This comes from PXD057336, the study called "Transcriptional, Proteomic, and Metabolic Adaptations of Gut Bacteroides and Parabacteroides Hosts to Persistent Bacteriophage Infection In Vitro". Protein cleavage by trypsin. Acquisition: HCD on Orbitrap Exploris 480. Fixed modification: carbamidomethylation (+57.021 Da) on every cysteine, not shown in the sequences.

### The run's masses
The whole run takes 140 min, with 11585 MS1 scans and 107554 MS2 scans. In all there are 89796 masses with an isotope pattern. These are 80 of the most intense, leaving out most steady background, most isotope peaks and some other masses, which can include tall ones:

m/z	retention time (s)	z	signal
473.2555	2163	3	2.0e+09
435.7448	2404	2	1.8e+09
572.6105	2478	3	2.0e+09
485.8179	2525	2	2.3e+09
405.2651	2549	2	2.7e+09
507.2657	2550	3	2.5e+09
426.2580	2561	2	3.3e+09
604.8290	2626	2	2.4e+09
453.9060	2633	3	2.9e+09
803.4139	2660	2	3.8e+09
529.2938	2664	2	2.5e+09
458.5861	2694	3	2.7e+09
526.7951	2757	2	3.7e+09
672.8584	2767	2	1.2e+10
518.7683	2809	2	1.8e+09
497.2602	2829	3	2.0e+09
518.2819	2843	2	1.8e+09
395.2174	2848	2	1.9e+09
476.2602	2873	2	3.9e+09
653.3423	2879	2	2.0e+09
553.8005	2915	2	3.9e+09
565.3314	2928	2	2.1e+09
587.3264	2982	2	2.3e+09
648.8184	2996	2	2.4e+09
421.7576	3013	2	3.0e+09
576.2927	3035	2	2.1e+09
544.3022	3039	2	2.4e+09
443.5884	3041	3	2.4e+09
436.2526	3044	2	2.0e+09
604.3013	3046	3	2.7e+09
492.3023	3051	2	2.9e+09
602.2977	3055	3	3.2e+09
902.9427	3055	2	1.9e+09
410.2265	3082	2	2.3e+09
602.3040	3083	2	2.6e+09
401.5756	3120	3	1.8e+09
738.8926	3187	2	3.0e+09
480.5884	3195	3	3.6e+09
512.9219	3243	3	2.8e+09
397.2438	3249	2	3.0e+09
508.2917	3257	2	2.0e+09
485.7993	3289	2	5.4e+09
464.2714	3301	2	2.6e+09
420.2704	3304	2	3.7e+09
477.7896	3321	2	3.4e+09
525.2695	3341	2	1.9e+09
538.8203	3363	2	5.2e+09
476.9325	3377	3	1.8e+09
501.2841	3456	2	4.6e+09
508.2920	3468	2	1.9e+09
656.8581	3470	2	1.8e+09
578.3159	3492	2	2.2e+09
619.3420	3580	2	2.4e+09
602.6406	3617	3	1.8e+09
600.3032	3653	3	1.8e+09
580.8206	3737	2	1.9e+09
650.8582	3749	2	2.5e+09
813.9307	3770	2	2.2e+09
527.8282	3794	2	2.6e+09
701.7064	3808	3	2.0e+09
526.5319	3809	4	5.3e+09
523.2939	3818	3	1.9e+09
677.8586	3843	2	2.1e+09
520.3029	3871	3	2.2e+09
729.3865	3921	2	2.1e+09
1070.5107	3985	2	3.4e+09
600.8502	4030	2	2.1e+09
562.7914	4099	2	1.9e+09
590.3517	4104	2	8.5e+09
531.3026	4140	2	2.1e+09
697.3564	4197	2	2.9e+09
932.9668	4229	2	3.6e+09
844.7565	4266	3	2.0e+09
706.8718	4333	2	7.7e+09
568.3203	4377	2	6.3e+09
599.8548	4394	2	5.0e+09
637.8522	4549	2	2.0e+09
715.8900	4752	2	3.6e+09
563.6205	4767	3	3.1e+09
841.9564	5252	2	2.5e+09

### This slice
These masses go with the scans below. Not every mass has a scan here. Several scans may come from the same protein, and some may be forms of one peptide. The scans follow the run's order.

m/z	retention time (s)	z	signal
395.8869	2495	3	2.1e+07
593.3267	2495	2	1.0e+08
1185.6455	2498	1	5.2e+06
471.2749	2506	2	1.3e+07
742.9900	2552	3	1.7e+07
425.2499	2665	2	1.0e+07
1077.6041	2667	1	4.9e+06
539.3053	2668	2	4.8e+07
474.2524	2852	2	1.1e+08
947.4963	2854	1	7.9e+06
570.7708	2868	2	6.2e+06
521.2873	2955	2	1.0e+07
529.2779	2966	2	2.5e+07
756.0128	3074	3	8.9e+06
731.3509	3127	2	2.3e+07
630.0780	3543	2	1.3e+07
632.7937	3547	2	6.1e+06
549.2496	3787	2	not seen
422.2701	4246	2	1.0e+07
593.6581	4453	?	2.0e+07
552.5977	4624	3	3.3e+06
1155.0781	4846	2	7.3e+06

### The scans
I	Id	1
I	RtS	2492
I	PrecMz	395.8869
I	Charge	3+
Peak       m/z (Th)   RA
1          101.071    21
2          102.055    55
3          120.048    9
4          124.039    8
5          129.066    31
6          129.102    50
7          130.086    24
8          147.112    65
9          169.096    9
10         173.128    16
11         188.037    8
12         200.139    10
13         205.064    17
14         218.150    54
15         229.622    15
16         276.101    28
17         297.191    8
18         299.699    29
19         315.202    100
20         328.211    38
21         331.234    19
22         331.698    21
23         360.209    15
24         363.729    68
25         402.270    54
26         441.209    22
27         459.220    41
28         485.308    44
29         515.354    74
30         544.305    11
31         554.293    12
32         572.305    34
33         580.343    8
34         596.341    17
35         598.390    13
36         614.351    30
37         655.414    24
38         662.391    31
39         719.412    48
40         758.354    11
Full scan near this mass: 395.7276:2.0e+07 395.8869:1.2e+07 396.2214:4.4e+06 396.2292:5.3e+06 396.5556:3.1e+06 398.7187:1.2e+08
Top hit: KADGSLEGLPAK (prob. 0.99)
Source protein: Alanine--tRNA ligase (alaS, A0AAQ0LNU2, Bacteroides intestinalis)
Peak labels: 315.202 -> y3; 147.112 -> y1; 102.055 -> immonium E; 218.150 -> y2; 129.102 -> y1-H2O; 485.308 -> y5; 459.220 -> b5; 572.305 -> b6; 614.351 -> y6; 130.086 -> y1-NH3; 441.209 -> b5-H2O; 596.341 -> y6-H2O; 554.293 -> b6-H2O; 544.305 -> a6; 200.139 -> b2; 297.191 -> y3-H2O

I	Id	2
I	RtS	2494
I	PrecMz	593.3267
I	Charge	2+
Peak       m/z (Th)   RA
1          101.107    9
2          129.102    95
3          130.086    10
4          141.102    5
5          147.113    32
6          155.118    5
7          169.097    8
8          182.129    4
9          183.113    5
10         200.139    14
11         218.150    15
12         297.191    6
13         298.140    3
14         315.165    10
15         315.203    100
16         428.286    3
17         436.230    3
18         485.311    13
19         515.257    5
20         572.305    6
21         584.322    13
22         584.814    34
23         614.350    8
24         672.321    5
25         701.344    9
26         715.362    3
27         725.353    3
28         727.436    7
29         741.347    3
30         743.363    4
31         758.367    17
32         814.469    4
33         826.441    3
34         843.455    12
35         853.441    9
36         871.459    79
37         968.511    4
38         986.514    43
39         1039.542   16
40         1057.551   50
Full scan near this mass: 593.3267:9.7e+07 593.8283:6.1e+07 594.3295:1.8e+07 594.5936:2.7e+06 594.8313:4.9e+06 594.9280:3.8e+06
The same neutral mass as scan 1, at another charge and at about the same time. Shared peaks include scan 1's b2, b6, y1, y2, y3, y5 and y6.
Top hit: KADGSLEGLPAK (prob. 0.99)
Source protein: Alanine--tRNA ligase (alaS, A0AAQ0LNU2, Bacteroides intestinalis)
Peak labels: 315.203 -> y3; 129.102 -> y1-H2O; 871.459 -> b9; 1057.551 -> y11; 986.514 -> y10; 584.814 -> p-NH3^2; 147.113 -> y1; 758.367 -> b8; 1039.542 -> b11; 218.150 -> y2; 200.139 -> b2; 485.311 -> y5; 584.322 -> p-H2O^2; 843.455 -> a9; 130.086 -> y1-NH3; 315.165 -> b3; 101.107 -> a1; 853.441 -> b9-H2O; 701.344 -> b7; 169.097 -> int. PA; 614.350 -> y6; 727.436 -> y7; 297.191 -> y3-H2O; 572.305 -> b6; 141.102 -> int. PA-CO; 183.113 -> b2-NH3; 814.469 -> y8; 182.129 -> b2-H2O; 968.511 -> b10; 428.286 -> y4; 741.347 -> b8-NH3; 436.230 -> b9^2; 298.140 -> b3-NH3

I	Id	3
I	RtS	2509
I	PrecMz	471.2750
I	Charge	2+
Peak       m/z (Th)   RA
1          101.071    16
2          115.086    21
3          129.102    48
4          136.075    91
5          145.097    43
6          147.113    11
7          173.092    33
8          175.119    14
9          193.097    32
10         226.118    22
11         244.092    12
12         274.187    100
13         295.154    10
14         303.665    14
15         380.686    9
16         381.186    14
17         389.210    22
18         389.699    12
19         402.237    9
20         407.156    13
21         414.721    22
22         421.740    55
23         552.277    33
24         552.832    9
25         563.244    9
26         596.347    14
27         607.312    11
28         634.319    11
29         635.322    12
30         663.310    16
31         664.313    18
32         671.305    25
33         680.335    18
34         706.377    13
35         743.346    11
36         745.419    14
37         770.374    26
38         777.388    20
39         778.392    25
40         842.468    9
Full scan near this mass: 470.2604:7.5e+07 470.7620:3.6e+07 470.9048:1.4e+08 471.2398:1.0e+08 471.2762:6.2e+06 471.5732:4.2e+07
Top hit: VPGSQLVNK (prob. 0.90)
Source protein: Alanine--tRNA ligase (alaS, A0AAQ0LNU2, Bacteroides intestinalis)
Peak labels: 421.740 -> y8^2; 129.102 -> y1-H2O; 101.071 -> immonium Q; 745.419 -> y7; 147.113 -> y1; 842.468 -> y8
Likely interfering peptide: VKNEYPQYDVR [z=3] - 175.119 -> y1; 274.187 -> y2; 552.277 -> y4; 634.319 -> b5; 680.335 -> y5; 777.388 -> y6

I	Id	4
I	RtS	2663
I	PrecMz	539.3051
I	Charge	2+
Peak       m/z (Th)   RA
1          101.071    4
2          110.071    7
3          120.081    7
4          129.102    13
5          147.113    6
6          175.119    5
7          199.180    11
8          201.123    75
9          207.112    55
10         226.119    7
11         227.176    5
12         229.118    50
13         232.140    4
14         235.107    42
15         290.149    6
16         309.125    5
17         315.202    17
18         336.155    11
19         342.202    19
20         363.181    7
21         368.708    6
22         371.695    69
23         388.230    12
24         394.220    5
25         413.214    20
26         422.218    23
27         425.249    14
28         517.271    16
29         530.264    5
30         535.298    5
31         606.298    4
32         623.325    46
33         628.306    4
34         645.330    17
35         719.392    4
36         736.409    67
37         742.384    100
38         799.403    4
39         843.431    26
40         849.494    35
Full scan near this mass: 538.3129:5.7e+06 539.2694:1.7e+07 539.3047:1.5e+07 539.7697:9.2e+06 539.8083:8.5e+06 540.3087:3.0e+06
Top hit: DIILGNHPAK (prob. 0.99)
Source protein: Alanine--tRNA ligase (alaS, A0AAQ0LNU2, Bacteroides intestinalis)
Peak labels: 201.123 -> a2; 736.409 -> y7; 229.118 -> b2; 623.325 -> y6; 849.494 -> y8; 843.431 -> b8-NH3; 422.218 -> b8-NH3^2; 342.202 -> b3; 315.202 -> y3; 425.249 -> y8^2; 129.102 -> y1-H2O; 199.180 -> int. II-CO; 110.071 -> immonium H; 147.113 -> y1; 368.708 -> y7^2; 227.176 -> int. II; 606.298 -> y6-NH3

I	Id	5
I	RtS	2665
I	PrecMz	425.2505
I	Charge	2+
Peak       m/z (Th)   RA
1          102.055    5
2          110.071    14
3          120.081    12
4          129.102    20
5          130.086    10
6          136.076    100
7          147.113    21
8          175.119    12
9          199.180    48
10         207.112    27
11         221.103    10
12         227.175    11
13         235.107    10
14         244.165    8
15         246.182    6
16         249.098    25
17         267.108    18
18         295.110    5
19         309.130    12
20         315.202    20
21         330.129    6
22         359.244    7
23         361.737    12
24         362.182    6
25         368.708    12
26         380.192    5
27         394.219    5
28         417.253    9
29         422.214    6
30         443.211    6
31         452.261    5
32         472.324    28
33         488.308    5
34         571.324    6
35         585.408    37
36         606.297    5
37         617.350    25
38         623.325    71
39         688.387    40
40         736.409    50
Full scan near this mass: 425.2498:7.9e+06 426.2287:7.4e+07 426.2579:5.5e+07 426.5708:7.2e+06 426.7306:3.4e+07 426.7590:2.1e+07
Against scan 4, the neutral mass is about 228.11 Da lighter. Shared peaks include scan 4's y1, y3, y6, y7 and y7^2.
Top hit: ILGNHPAK (prob. 0.98)
Source protein: Alanine--tRNA ligase (alaS, A0AAQ0LNU2, Bacteroides intestinalis)
Peak labels: 623.325 -> y6; 736.409 -> y7; 199.180 -> a2; 147.113 -> y1; 129.102 -> y1-H2O; 315.202 -> y3; 110.071 -> immonium H; 309.130 -> int. GNH; 368.708 -> y7^2; 227.175 -> b2; 130.086 -> y1-NH3; 422.214 -> int. LGNH; 452.261 -> y4; 606.297 -> y6-NH3

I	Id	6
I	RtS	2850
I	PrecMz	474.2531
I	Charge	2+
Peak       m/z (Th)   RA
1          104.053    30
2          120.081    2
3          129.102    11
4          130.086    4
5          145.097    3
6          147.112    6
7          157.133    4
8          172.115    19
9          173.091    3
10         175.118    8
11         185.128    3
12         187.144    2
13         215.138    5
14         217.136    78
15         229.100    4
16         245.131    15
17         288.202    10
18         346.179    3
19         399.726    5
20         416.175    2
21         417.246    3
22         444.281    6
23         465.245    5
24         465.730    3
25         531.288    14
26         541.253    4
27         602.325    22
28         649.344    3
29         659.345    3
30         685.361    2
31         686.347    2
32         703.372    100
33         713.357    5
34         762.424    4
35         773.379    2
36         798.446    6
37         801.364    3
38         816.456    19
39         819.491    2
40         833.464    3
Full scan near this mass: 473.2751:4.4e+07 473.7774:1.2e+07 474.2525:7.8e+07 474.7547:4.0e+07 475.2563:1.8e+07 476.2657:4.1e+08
Top hit: MLTANEIR (prob. 0.99)
Source protein: Alanine--tRNA ligase (alaS, A0AAQ0LNU2, Bacteroides intestinalis)
Peak labels: 703.372 -> y6; 217.136 -> a2; 104.053 -> immonium M; 602.325 -> y5; 816.456 -> y7; 245.131 -> b2; 531.288 -> y4; 288.202 -> y2; 175.118 -> y1; 798.446 -> y7-H2O; 399.726 -> y7-H2O^2; 465.245 -> p-H2O^2; 215.138 -> int. LT; 145.097 -> int. TA-CO; 346.179 -> b3; 417.246 -> y3; 173.091 -> int. TA; 773.379 -> b7; 686.347 -> y6-NH3; 187.144 -> int. LT-CO; 416.175 -> int. TANE; 685.361 -> y6-H2O

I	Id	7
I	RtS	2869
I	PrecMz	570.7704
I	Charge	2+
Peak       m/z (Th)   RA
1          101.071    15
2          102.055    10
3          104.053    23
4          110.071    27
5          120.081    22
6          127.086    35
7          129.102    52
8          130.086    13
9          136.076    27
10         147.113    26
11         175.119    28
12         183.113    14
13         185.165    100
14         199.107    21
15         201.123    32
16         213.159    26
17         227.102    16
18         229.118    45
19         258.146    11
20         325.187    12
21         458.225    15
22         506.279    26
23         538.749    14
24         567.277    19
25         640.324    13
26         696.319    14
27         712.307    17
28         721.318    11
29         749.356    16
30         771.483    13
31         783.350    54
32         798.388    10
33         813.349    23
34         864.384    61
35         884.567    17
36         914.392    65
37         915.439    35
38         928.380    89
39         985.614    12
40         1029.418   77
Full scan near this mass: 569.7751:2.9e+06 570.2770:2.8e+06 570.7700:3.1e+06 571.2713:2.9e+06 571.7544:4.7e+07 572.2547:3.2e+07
Top hit: VIDTGM(ox)GFER (prob. 0.90)
Source protein: Alanine--tRNA ligase (alaS, A0AAQ0LNU2, Bacteroides intestinalis)
Peak labels: 185.165 -> a2; 928.380 -> y8; 864.384 -> y8-CH4SO; 175.119 -> y1; 213.159 -> b2; 104.053 -> immonium M; 813.349 -> y7; 120.081 -> immonium F; 712.307 -> y6; 749.356 -> y7-CH4SO; 102.055 -> immonium E
Likely interfering peptide: IDMSEYQEK [z=2] - 147.113 -> y1; 229.118 -> b2; 567.277 -> y4; 696.319 -> y5; 783.350 -> y6; 914.392 -> y7; 1029.418 -> y8

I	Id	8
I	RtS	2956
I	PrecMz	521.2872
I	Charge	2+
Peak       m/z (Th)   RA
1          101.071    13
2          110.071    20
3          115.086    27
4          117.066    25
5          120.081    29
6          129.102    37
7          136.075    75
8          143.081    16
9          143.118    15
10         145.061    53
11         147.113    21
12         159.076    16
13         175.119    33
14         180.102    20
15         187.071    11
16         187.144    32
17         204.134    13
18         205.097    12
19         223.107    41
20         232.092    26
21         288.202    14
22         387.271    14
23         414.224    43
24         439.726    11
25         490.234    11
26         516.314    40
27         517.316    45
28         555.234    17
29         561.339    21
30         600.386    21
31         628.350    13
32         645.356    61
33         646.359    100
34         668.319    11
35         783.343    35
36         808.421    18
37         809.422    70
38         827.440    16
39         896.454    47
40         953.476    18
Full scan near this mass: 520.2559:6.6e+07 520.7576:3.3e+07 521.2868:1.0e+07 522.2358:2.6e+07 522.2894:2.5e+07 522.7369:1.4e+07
Top hit: TIHEPLFGK (prob. 0.90); alternatively TLHEPLFGK (prob. 0.10)
Leucine and isoleucine cannot be told apart here.
Source protein: N-acetylmuramoyl-L-alanine amidase (BILFYP9_00015, A0A6N2QU96, Bacteroides intestinalis)
Peak labels (best match): 809.422 -> y7-H2O; 414.224 -> y7^2; 129.102 -> y1-H2O; 187.144 -> a2; 120.081 -> immonium F; 147.113 -> y1; 561.339 -> y5; 110.071 -> immonium H; 827.440 -> y7; 204.134 -> y2
Likely interfering peptide: SGSYEEVLR [z=2] - 145.061 -> b2; 175.119 -> y1; 232.092 -> b3; 288.202 -> y2; 387.271 -> y3; 516.314 -> y4; 645.356 -> y5; 808.421 -> y6

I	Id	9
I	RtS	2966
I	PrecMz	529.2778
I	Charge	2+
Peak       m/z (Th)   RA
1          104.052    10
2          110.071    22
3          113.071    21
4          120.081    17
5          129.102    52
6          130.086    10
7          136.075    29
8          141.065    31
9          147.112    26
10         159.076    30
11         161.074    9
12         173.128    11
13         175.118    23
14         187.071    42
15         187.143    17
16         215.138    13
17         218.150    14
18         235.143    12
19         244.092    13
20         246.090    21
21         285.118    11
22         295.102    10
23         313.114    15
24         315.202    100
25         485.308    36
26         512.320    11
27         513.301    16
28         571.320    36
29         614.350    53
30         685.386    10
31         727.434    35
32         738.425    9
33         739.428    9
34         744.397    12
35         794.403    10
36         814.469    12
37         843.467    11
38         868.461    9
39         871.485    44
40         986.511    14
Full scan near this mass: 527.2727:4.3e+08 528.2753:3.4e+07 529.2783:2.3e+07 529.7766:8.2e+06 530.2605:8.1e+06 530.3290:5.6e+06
Relative to scan 2, this peptide measures about 128.10 Da lighter. Shared peaks include scan 2's y1, y2, y3, y5, y6, y7, y8 and y10. Shifted by that mass: scan 2's b3 to 187.071 (b2 here).
Top hit: ADGSLEGLPAK (prob. 0.99)
Source protein: Alanine--tRNA ligase (alaS, A0AAQ0LNU2, Bacteroides intestinalis)
Peak labels: 315.202 -> y3; 614.350 -> y6; 129.102 -> y1-H2O; 871.485 -> y9; 187.071 -> b2; 485.308 -> y5; 727.434 -> y7; 159.076 -> a2; 147.112 -> y1; 313.114 -> b4-H2O; 986.511 -> y10; 218.150 -> y2; 244.092 -> b3; 814.469 -> y8; 130.086 -> y1-NH3

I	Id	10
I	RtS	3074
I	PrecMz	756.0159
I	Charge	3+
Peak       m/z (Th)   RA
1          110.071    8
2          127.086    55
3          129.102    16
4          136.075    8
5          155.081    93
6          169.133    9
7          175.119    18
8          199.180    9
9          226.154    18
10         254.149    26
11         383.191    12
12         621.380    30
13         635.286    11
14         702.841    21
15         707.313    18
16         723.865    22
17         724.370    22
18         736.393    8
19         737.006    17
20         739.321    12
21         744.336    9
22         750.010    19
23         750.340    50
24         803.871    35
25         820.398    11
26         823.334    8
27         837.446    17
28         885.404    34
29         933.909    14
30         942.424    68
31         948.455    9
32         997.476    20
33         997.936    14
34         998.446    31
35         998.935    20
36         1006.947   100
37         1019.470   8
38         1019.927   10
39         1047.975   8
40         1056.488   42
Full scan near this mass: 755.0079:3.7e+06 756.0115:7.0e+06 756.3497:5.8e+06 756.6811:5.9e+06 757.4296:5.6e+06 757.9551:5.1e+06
Top hit: GPVENYSDRNHCTDLGLYR (prob. 0.99)
Source protein: Beta-galactosidase (DWX27_15855, A0A3E4KYS7, Bacteroides intestinalis)
Peak labels: 1006.947 -> y16^2; 155.081 -> b2; 942.424 -> y15^2; 127.086 -> a2; 750.340 -> p-NH3^3; 1056.488 -> y17^2; 803.871 -> y13^2; 885.404 -> y14^2; 998.446 -> y16-H2O^2+i; 254.149 -> b3; 702.841 -> y11^2; 997.476 -> y8; 750.010 -> p-H2O^3; 226.154 -> a3; 175.119 -> y1; 737.006 -> y18^3; 837.446 -> y7; 997.936 -> y16-H2O^2; 933.909 -> y15-NH3^2; 383.191 -> b4; 635.286 -> b11^2; 1047.975 -> y17-NH3^2; 823.334 -> b14^2; 136.075 -> immonium Y; 110.071 -> immonium H; 736.393 -> y6

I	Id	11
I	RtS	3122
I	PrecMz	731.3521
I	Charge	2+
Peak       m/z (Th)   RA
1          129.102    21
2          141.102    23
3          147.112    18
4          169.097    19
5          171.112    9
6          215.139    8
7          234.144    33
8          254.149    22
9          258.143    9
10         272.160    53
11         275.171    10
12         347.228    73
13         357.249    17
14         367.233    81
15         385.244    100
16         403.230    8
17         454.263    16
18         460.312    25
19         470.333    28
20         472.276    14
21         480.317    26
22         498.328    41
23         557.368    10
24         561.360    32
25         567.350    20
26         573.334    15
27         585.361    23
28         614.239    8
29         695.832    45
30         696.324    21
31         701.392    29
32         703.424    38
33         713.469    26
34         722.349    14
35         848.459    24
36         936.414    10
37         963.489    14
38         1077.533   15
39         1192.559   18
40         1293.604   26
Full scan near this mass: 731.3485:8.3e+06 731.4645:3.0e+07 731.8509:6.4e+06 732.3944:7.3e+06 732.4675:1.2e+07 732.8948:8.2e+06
Top hit: APTDNDFGAGLQQK (prob. 0.99)
Source protein: Beta-galactosidase (DWX27_15855, A0A3E4KYS7, Bacteroides intestinalis)
Peak labels: 695.832 -> y13^2; 701.392 -> y7; 1293.604 -> y12; 848.459 -> y8; 141.102 -> a2; 129.102 -> y1-H2O; 169.097 -> b2; 1192.559 -> y11; 147.112 -> y1; 1077.533 -> y10; 573.334 -> y5; 963.489 -> y9; 722.349 -> p-H2O^2; 275.171 -> y2; 258.143 -> y2-NH3; 614.239 -> b6; 403.230 -> y3

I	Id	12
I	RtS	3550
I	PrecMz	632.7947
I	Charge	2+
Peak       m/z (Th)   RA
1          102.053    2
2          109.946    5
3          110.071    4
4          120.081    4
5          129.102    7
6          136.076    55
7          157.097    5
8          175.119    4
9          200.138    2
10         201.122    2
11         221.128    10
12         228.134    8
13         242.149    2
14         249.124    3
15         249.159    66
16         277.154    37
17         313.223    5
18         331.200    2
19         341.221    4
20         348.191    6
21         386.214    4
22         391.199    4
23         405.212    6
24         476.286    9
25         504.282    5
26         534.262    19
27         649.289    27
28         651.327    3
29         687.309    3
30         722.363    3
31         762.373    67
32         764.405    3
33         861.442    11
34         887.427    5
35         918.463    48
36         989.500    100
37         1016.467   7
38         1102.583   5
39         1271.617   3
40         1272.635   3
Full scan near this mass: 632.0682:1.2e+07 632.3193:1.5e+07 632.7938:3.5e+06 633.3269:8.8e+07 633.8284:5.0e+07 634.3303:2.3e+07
Top hit: TFETVEYYGR (prob. 0.90)
Source protein: Beta-galactosidase (DWX27_15855, A0A3E4KYS7, Bacteroides intestinalis)
Peak labels: 136.076 -> immonium Y; 221.128 -> a2; 1016.467 -> y8; 887.427 -> y7; 175.119 -> y1; 120.081 -> immonium F; 687.309 -> y5; 249.124 -> b2
Likely interfering peptide: YLAGVLDSNASR [z=2] - 277.154 -> b2; 348.191 -> b3; 405.212 -> b4; 504.282 -> b5; 534.262 -> y5; 649.289 -> y6; 762.373 -> y7; 861.442 -> y8; 918.463 -> y9; 989.500 -> y10; 1102.583 -> y11

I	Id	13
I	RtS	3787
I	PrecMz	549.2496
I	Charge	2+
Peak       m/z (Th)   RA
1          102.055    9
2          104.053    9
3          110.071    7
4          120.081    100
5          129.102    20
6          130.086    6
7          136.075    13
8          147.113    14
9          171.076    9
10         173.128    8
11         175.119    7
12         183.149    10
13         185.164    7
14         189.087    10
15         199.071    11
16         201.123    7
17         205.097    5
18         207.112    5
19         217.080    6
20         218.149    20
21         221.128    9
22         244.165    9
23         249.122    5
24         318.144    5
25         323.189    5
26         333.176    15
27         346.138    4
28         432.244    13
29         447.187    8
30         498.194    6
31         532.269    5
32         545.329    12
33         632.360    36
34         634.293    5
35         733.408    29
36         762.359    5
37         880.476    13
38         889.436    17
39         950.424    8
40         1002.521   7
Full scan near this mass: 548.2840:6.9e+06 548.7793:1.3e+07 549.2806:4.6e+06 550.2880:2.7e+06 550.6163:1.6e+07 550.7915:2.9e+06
Top hit: FGMQMQMPK (prob. 0.99)
Source protein: Beta-galactosidase (DWX27_15855, A0A3E4KYS7, Bacteroides intestinalis)
Peak labels: 120.081 -> immonium F; 129.102 -> y1-H2O; 147.113 -> y1; 104.053 -> immonium M; 244.165 -> y2; 950.424 -> y8; 130.086 -> y1-NH3; 762.359 -> y6; 205.097 -> b2
Likely interfering peptide: ESFTSLVDAK [z=2] - 217.080 -> b2; 218.149 -> y2; 333.176 -> y3; 432.244 -> y4; 545.329 -> y5; 632.360 -> y6; 733.408 -> y7; 880.476 -> y8

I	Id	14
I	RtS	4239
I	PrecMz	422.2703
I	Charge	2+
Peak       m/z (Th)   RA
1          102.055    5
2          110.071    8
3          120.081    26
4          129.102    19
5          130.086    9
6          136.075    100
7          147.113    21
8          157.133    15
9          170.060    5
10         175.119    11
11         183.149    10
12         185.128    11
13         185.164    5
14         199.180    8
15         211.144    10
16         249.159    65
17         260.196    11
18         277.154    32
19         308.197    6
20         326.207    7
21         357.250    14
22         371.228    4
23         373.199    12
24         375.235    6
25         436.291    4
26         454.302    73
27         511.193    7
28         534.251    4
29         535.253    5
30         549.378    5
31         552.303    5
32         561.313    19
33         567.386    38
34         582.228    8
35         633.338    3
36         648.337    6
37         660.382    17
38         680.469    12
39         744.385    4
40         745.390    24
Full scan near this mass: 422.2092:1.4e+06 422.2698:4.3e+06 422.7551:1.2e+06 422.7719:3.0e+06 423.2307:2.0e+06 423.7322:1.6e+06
Top hit: YLLPPLK (prob. 0.99)
Source protein: N-acetylmuramoyl-L-alanine amidase (BILFYP9_00015, A0A6N2QU96, Bacteroides intestinalis)
Peak labels: 136.075 -> immonium Y; 454.302 -> y4; 249.159 -> a2; 567.386 -> y5; 277.154 -> b2; 147.113 -> y1; 129.102 -> y1-H2O; 357.250 -> y3; 680.469 -> y6; 260.196 -> y2; 211.144 -> int. LP; 183.149 -> int. LP-CO; 130.086 -> y1-NH3; 308.197 -> int. LPP; 436.291 -> y4-H2O

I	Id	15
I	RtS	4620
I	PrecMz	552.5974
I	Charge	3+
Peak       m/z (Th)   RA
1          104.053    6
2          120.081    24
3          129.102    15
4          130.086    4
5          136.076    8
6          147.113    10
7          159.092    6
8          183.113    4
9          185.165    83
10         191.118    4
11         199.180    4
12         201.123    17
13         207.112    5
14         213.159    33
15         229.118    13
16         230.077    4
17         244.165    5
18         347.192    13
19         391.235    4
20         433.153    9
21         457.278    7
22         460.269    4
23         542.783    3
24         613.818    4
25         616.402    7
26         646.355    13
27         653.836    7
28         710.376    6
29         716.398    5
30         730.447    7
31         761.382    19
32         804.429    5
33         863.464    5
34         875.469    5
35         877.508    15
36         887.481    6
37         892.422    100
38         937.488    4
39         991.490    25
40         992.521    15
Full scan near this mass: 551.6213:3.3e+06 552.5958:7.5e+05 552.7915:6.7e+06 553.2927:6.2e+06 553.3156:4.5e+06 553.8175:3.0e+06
Top hit: DNEAAAFWEQHLPK (prob. 0.90)
Source protein: Alanine--tRNA ligase (alaS, A0AAQ0LNU2, Bacteroides intestinalis)
Peak labels: 120.081 -> immonium F; 129.102 -> y1-H2O; 147.113 -> y1; 159.092 -> immonium W; 244.165 -> y2; 937.488 -> y7; 613.818 -> y10^2; 130.086 -> y1-NH3; 230.077 -> b2; 542.783 -> y8^2
Likely interfering peptide: IVMDWIAEK [z=2] - 213.159 -> b2; 347.192 -> y3; 646.355 -> y5; 761.382 -> y6; 892.422 -> y7; 991.490 -> y8

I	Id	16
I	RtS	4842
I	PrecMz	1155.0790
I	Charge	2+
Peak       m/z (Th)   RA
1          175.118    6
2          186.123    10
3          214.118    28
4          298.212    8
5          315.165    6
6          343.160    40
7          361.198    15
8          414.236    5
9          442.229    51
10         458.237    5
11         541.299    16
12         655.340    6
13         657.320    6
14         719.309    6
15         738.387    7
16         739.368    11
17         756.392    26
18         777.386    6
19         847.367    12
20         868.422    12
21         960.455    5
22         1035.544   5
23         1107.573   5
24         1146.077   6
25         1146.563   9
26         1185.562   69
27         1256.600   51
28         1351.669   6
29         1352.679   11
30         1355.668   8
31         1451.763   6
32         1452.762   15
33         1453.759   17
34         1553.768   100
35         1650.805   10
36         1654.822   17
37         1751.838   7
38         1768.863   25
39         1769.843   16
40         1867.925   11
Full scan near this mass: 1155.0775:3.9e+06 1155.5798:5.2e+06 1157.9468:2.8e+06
Top hit: NVEVVNTPTVAPQIQENDWR (prob. 0.99)
Source protein: Beta-galactosidase (DWX27_15855, A0A3E4KYS7, Bacteroides intestinalis)
Peak labels: 1553.768 -> y13; 1185.562 -> y9; 1256.600 -> y10; 442.229 -> b4; 343.160 -> b3; 214.118 -> b2; 756.392 -> b7; 1768.863 -> y15; 1654.822 -> y14; 541.299 -> b5; 361.198 -> y2; 847.367 -> y6; 739.368 -> b7-NH3; 1867.925 -> y16; 186.123 -> a2; 1146.563 -> p-NH3^2; 1355.668 -> y11; 1751.838 -> y15-NH3; 175.118 -> y1; 719.309 -> y5; 1146.077 -> p-H2O^2; 655.340 -> b6; 777.386 -> y13^2; 315.165 -> a3; 414.236 -> a4; 1107.573 -> b11-NH3; 1035.544 -> b10-H2O; 960.455 -> y7

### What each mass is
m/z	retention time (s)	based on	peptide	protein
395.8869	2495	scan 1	KADGSLEGLPAK	alaS
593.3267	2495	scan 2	KADGSLEGLPAK	alaS
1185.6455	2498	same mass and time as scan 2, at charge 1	KADGSLEGLPAK	alaS
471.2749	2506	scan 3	VPGSQLVNK	alaS
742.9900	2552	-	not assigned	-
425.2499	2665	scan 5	ILGNHPAK	alaS
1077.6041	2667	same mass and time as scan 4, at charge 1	DIILGNHPAK	alaS
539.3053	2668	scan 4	DIILGNHPAK	alaS
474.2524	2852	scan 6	MLTANEIR	alaS
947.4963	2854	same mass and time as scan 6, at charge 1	MLTANEIR	alaS
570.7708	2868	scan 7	VIDTGM(ox)GFER	alaS
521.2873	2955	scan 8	TIHEPLFGK	N-acetylmuramoyl-L-alanine amidase (A0A6N2QU96)
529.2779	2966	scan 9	ADGSLEGLPAK	alaS
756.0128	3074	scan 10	GPVENYSDRNHCTDLGLYR	Beta-galactosidase (A0A3E4KYS7)
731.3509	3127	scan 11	APTDNDFGAGLQQK	Beta-galactosidase (A0A3E4KYS7)
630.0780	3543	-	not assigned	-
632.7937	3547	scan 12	TFETVEYYGR	Beta-galactosidase (A0A3E4KYS7)
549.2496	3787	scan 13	FGMQMQMPK	Beta-galactosidase (A0A3E4KYS7)
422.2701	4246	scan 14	YLLPPLK	N-acetylmuramoyl-L-alanine amidase (A0A6N2QU96)
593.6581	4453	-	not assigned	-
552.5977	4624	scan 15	DNEAAAFWEQHLPK	alaS
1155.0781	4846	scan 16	NVEVVNTPTVAPQIQENDWR	Beta-galactosidase (A0A3E4KYS7)

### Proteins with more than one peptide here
- Scans 1, 2, 3, 4, 5, 6, 7, 9 and 15: 8 peptides of Alanine--tRNA ligase (alaS, A0AAQ0LNU2, Bacteroides intestinalis). These scans cover residues 1-8, 48-57, 141-154, 194-202 and 221-242 of its 872 residues.
- Scans 8 and 14: 2 peptides of N-acetylmuramoyl-L-alanine amidase (BILFYP9_00015, A0A6N2QU96, Bacteroides intestinalis). These scans cover residues 74-80 and 102-110 of its 346 residues.
- Scans 10, 11, 12, 13 and 16: 5 peptides of Beta-galactosidase (DWX27_15855, A0A3E4KYS7, Bacteroides intestinalis). These scans cover residues 725-744, 788-801 and 871-908 of its 1031 residues.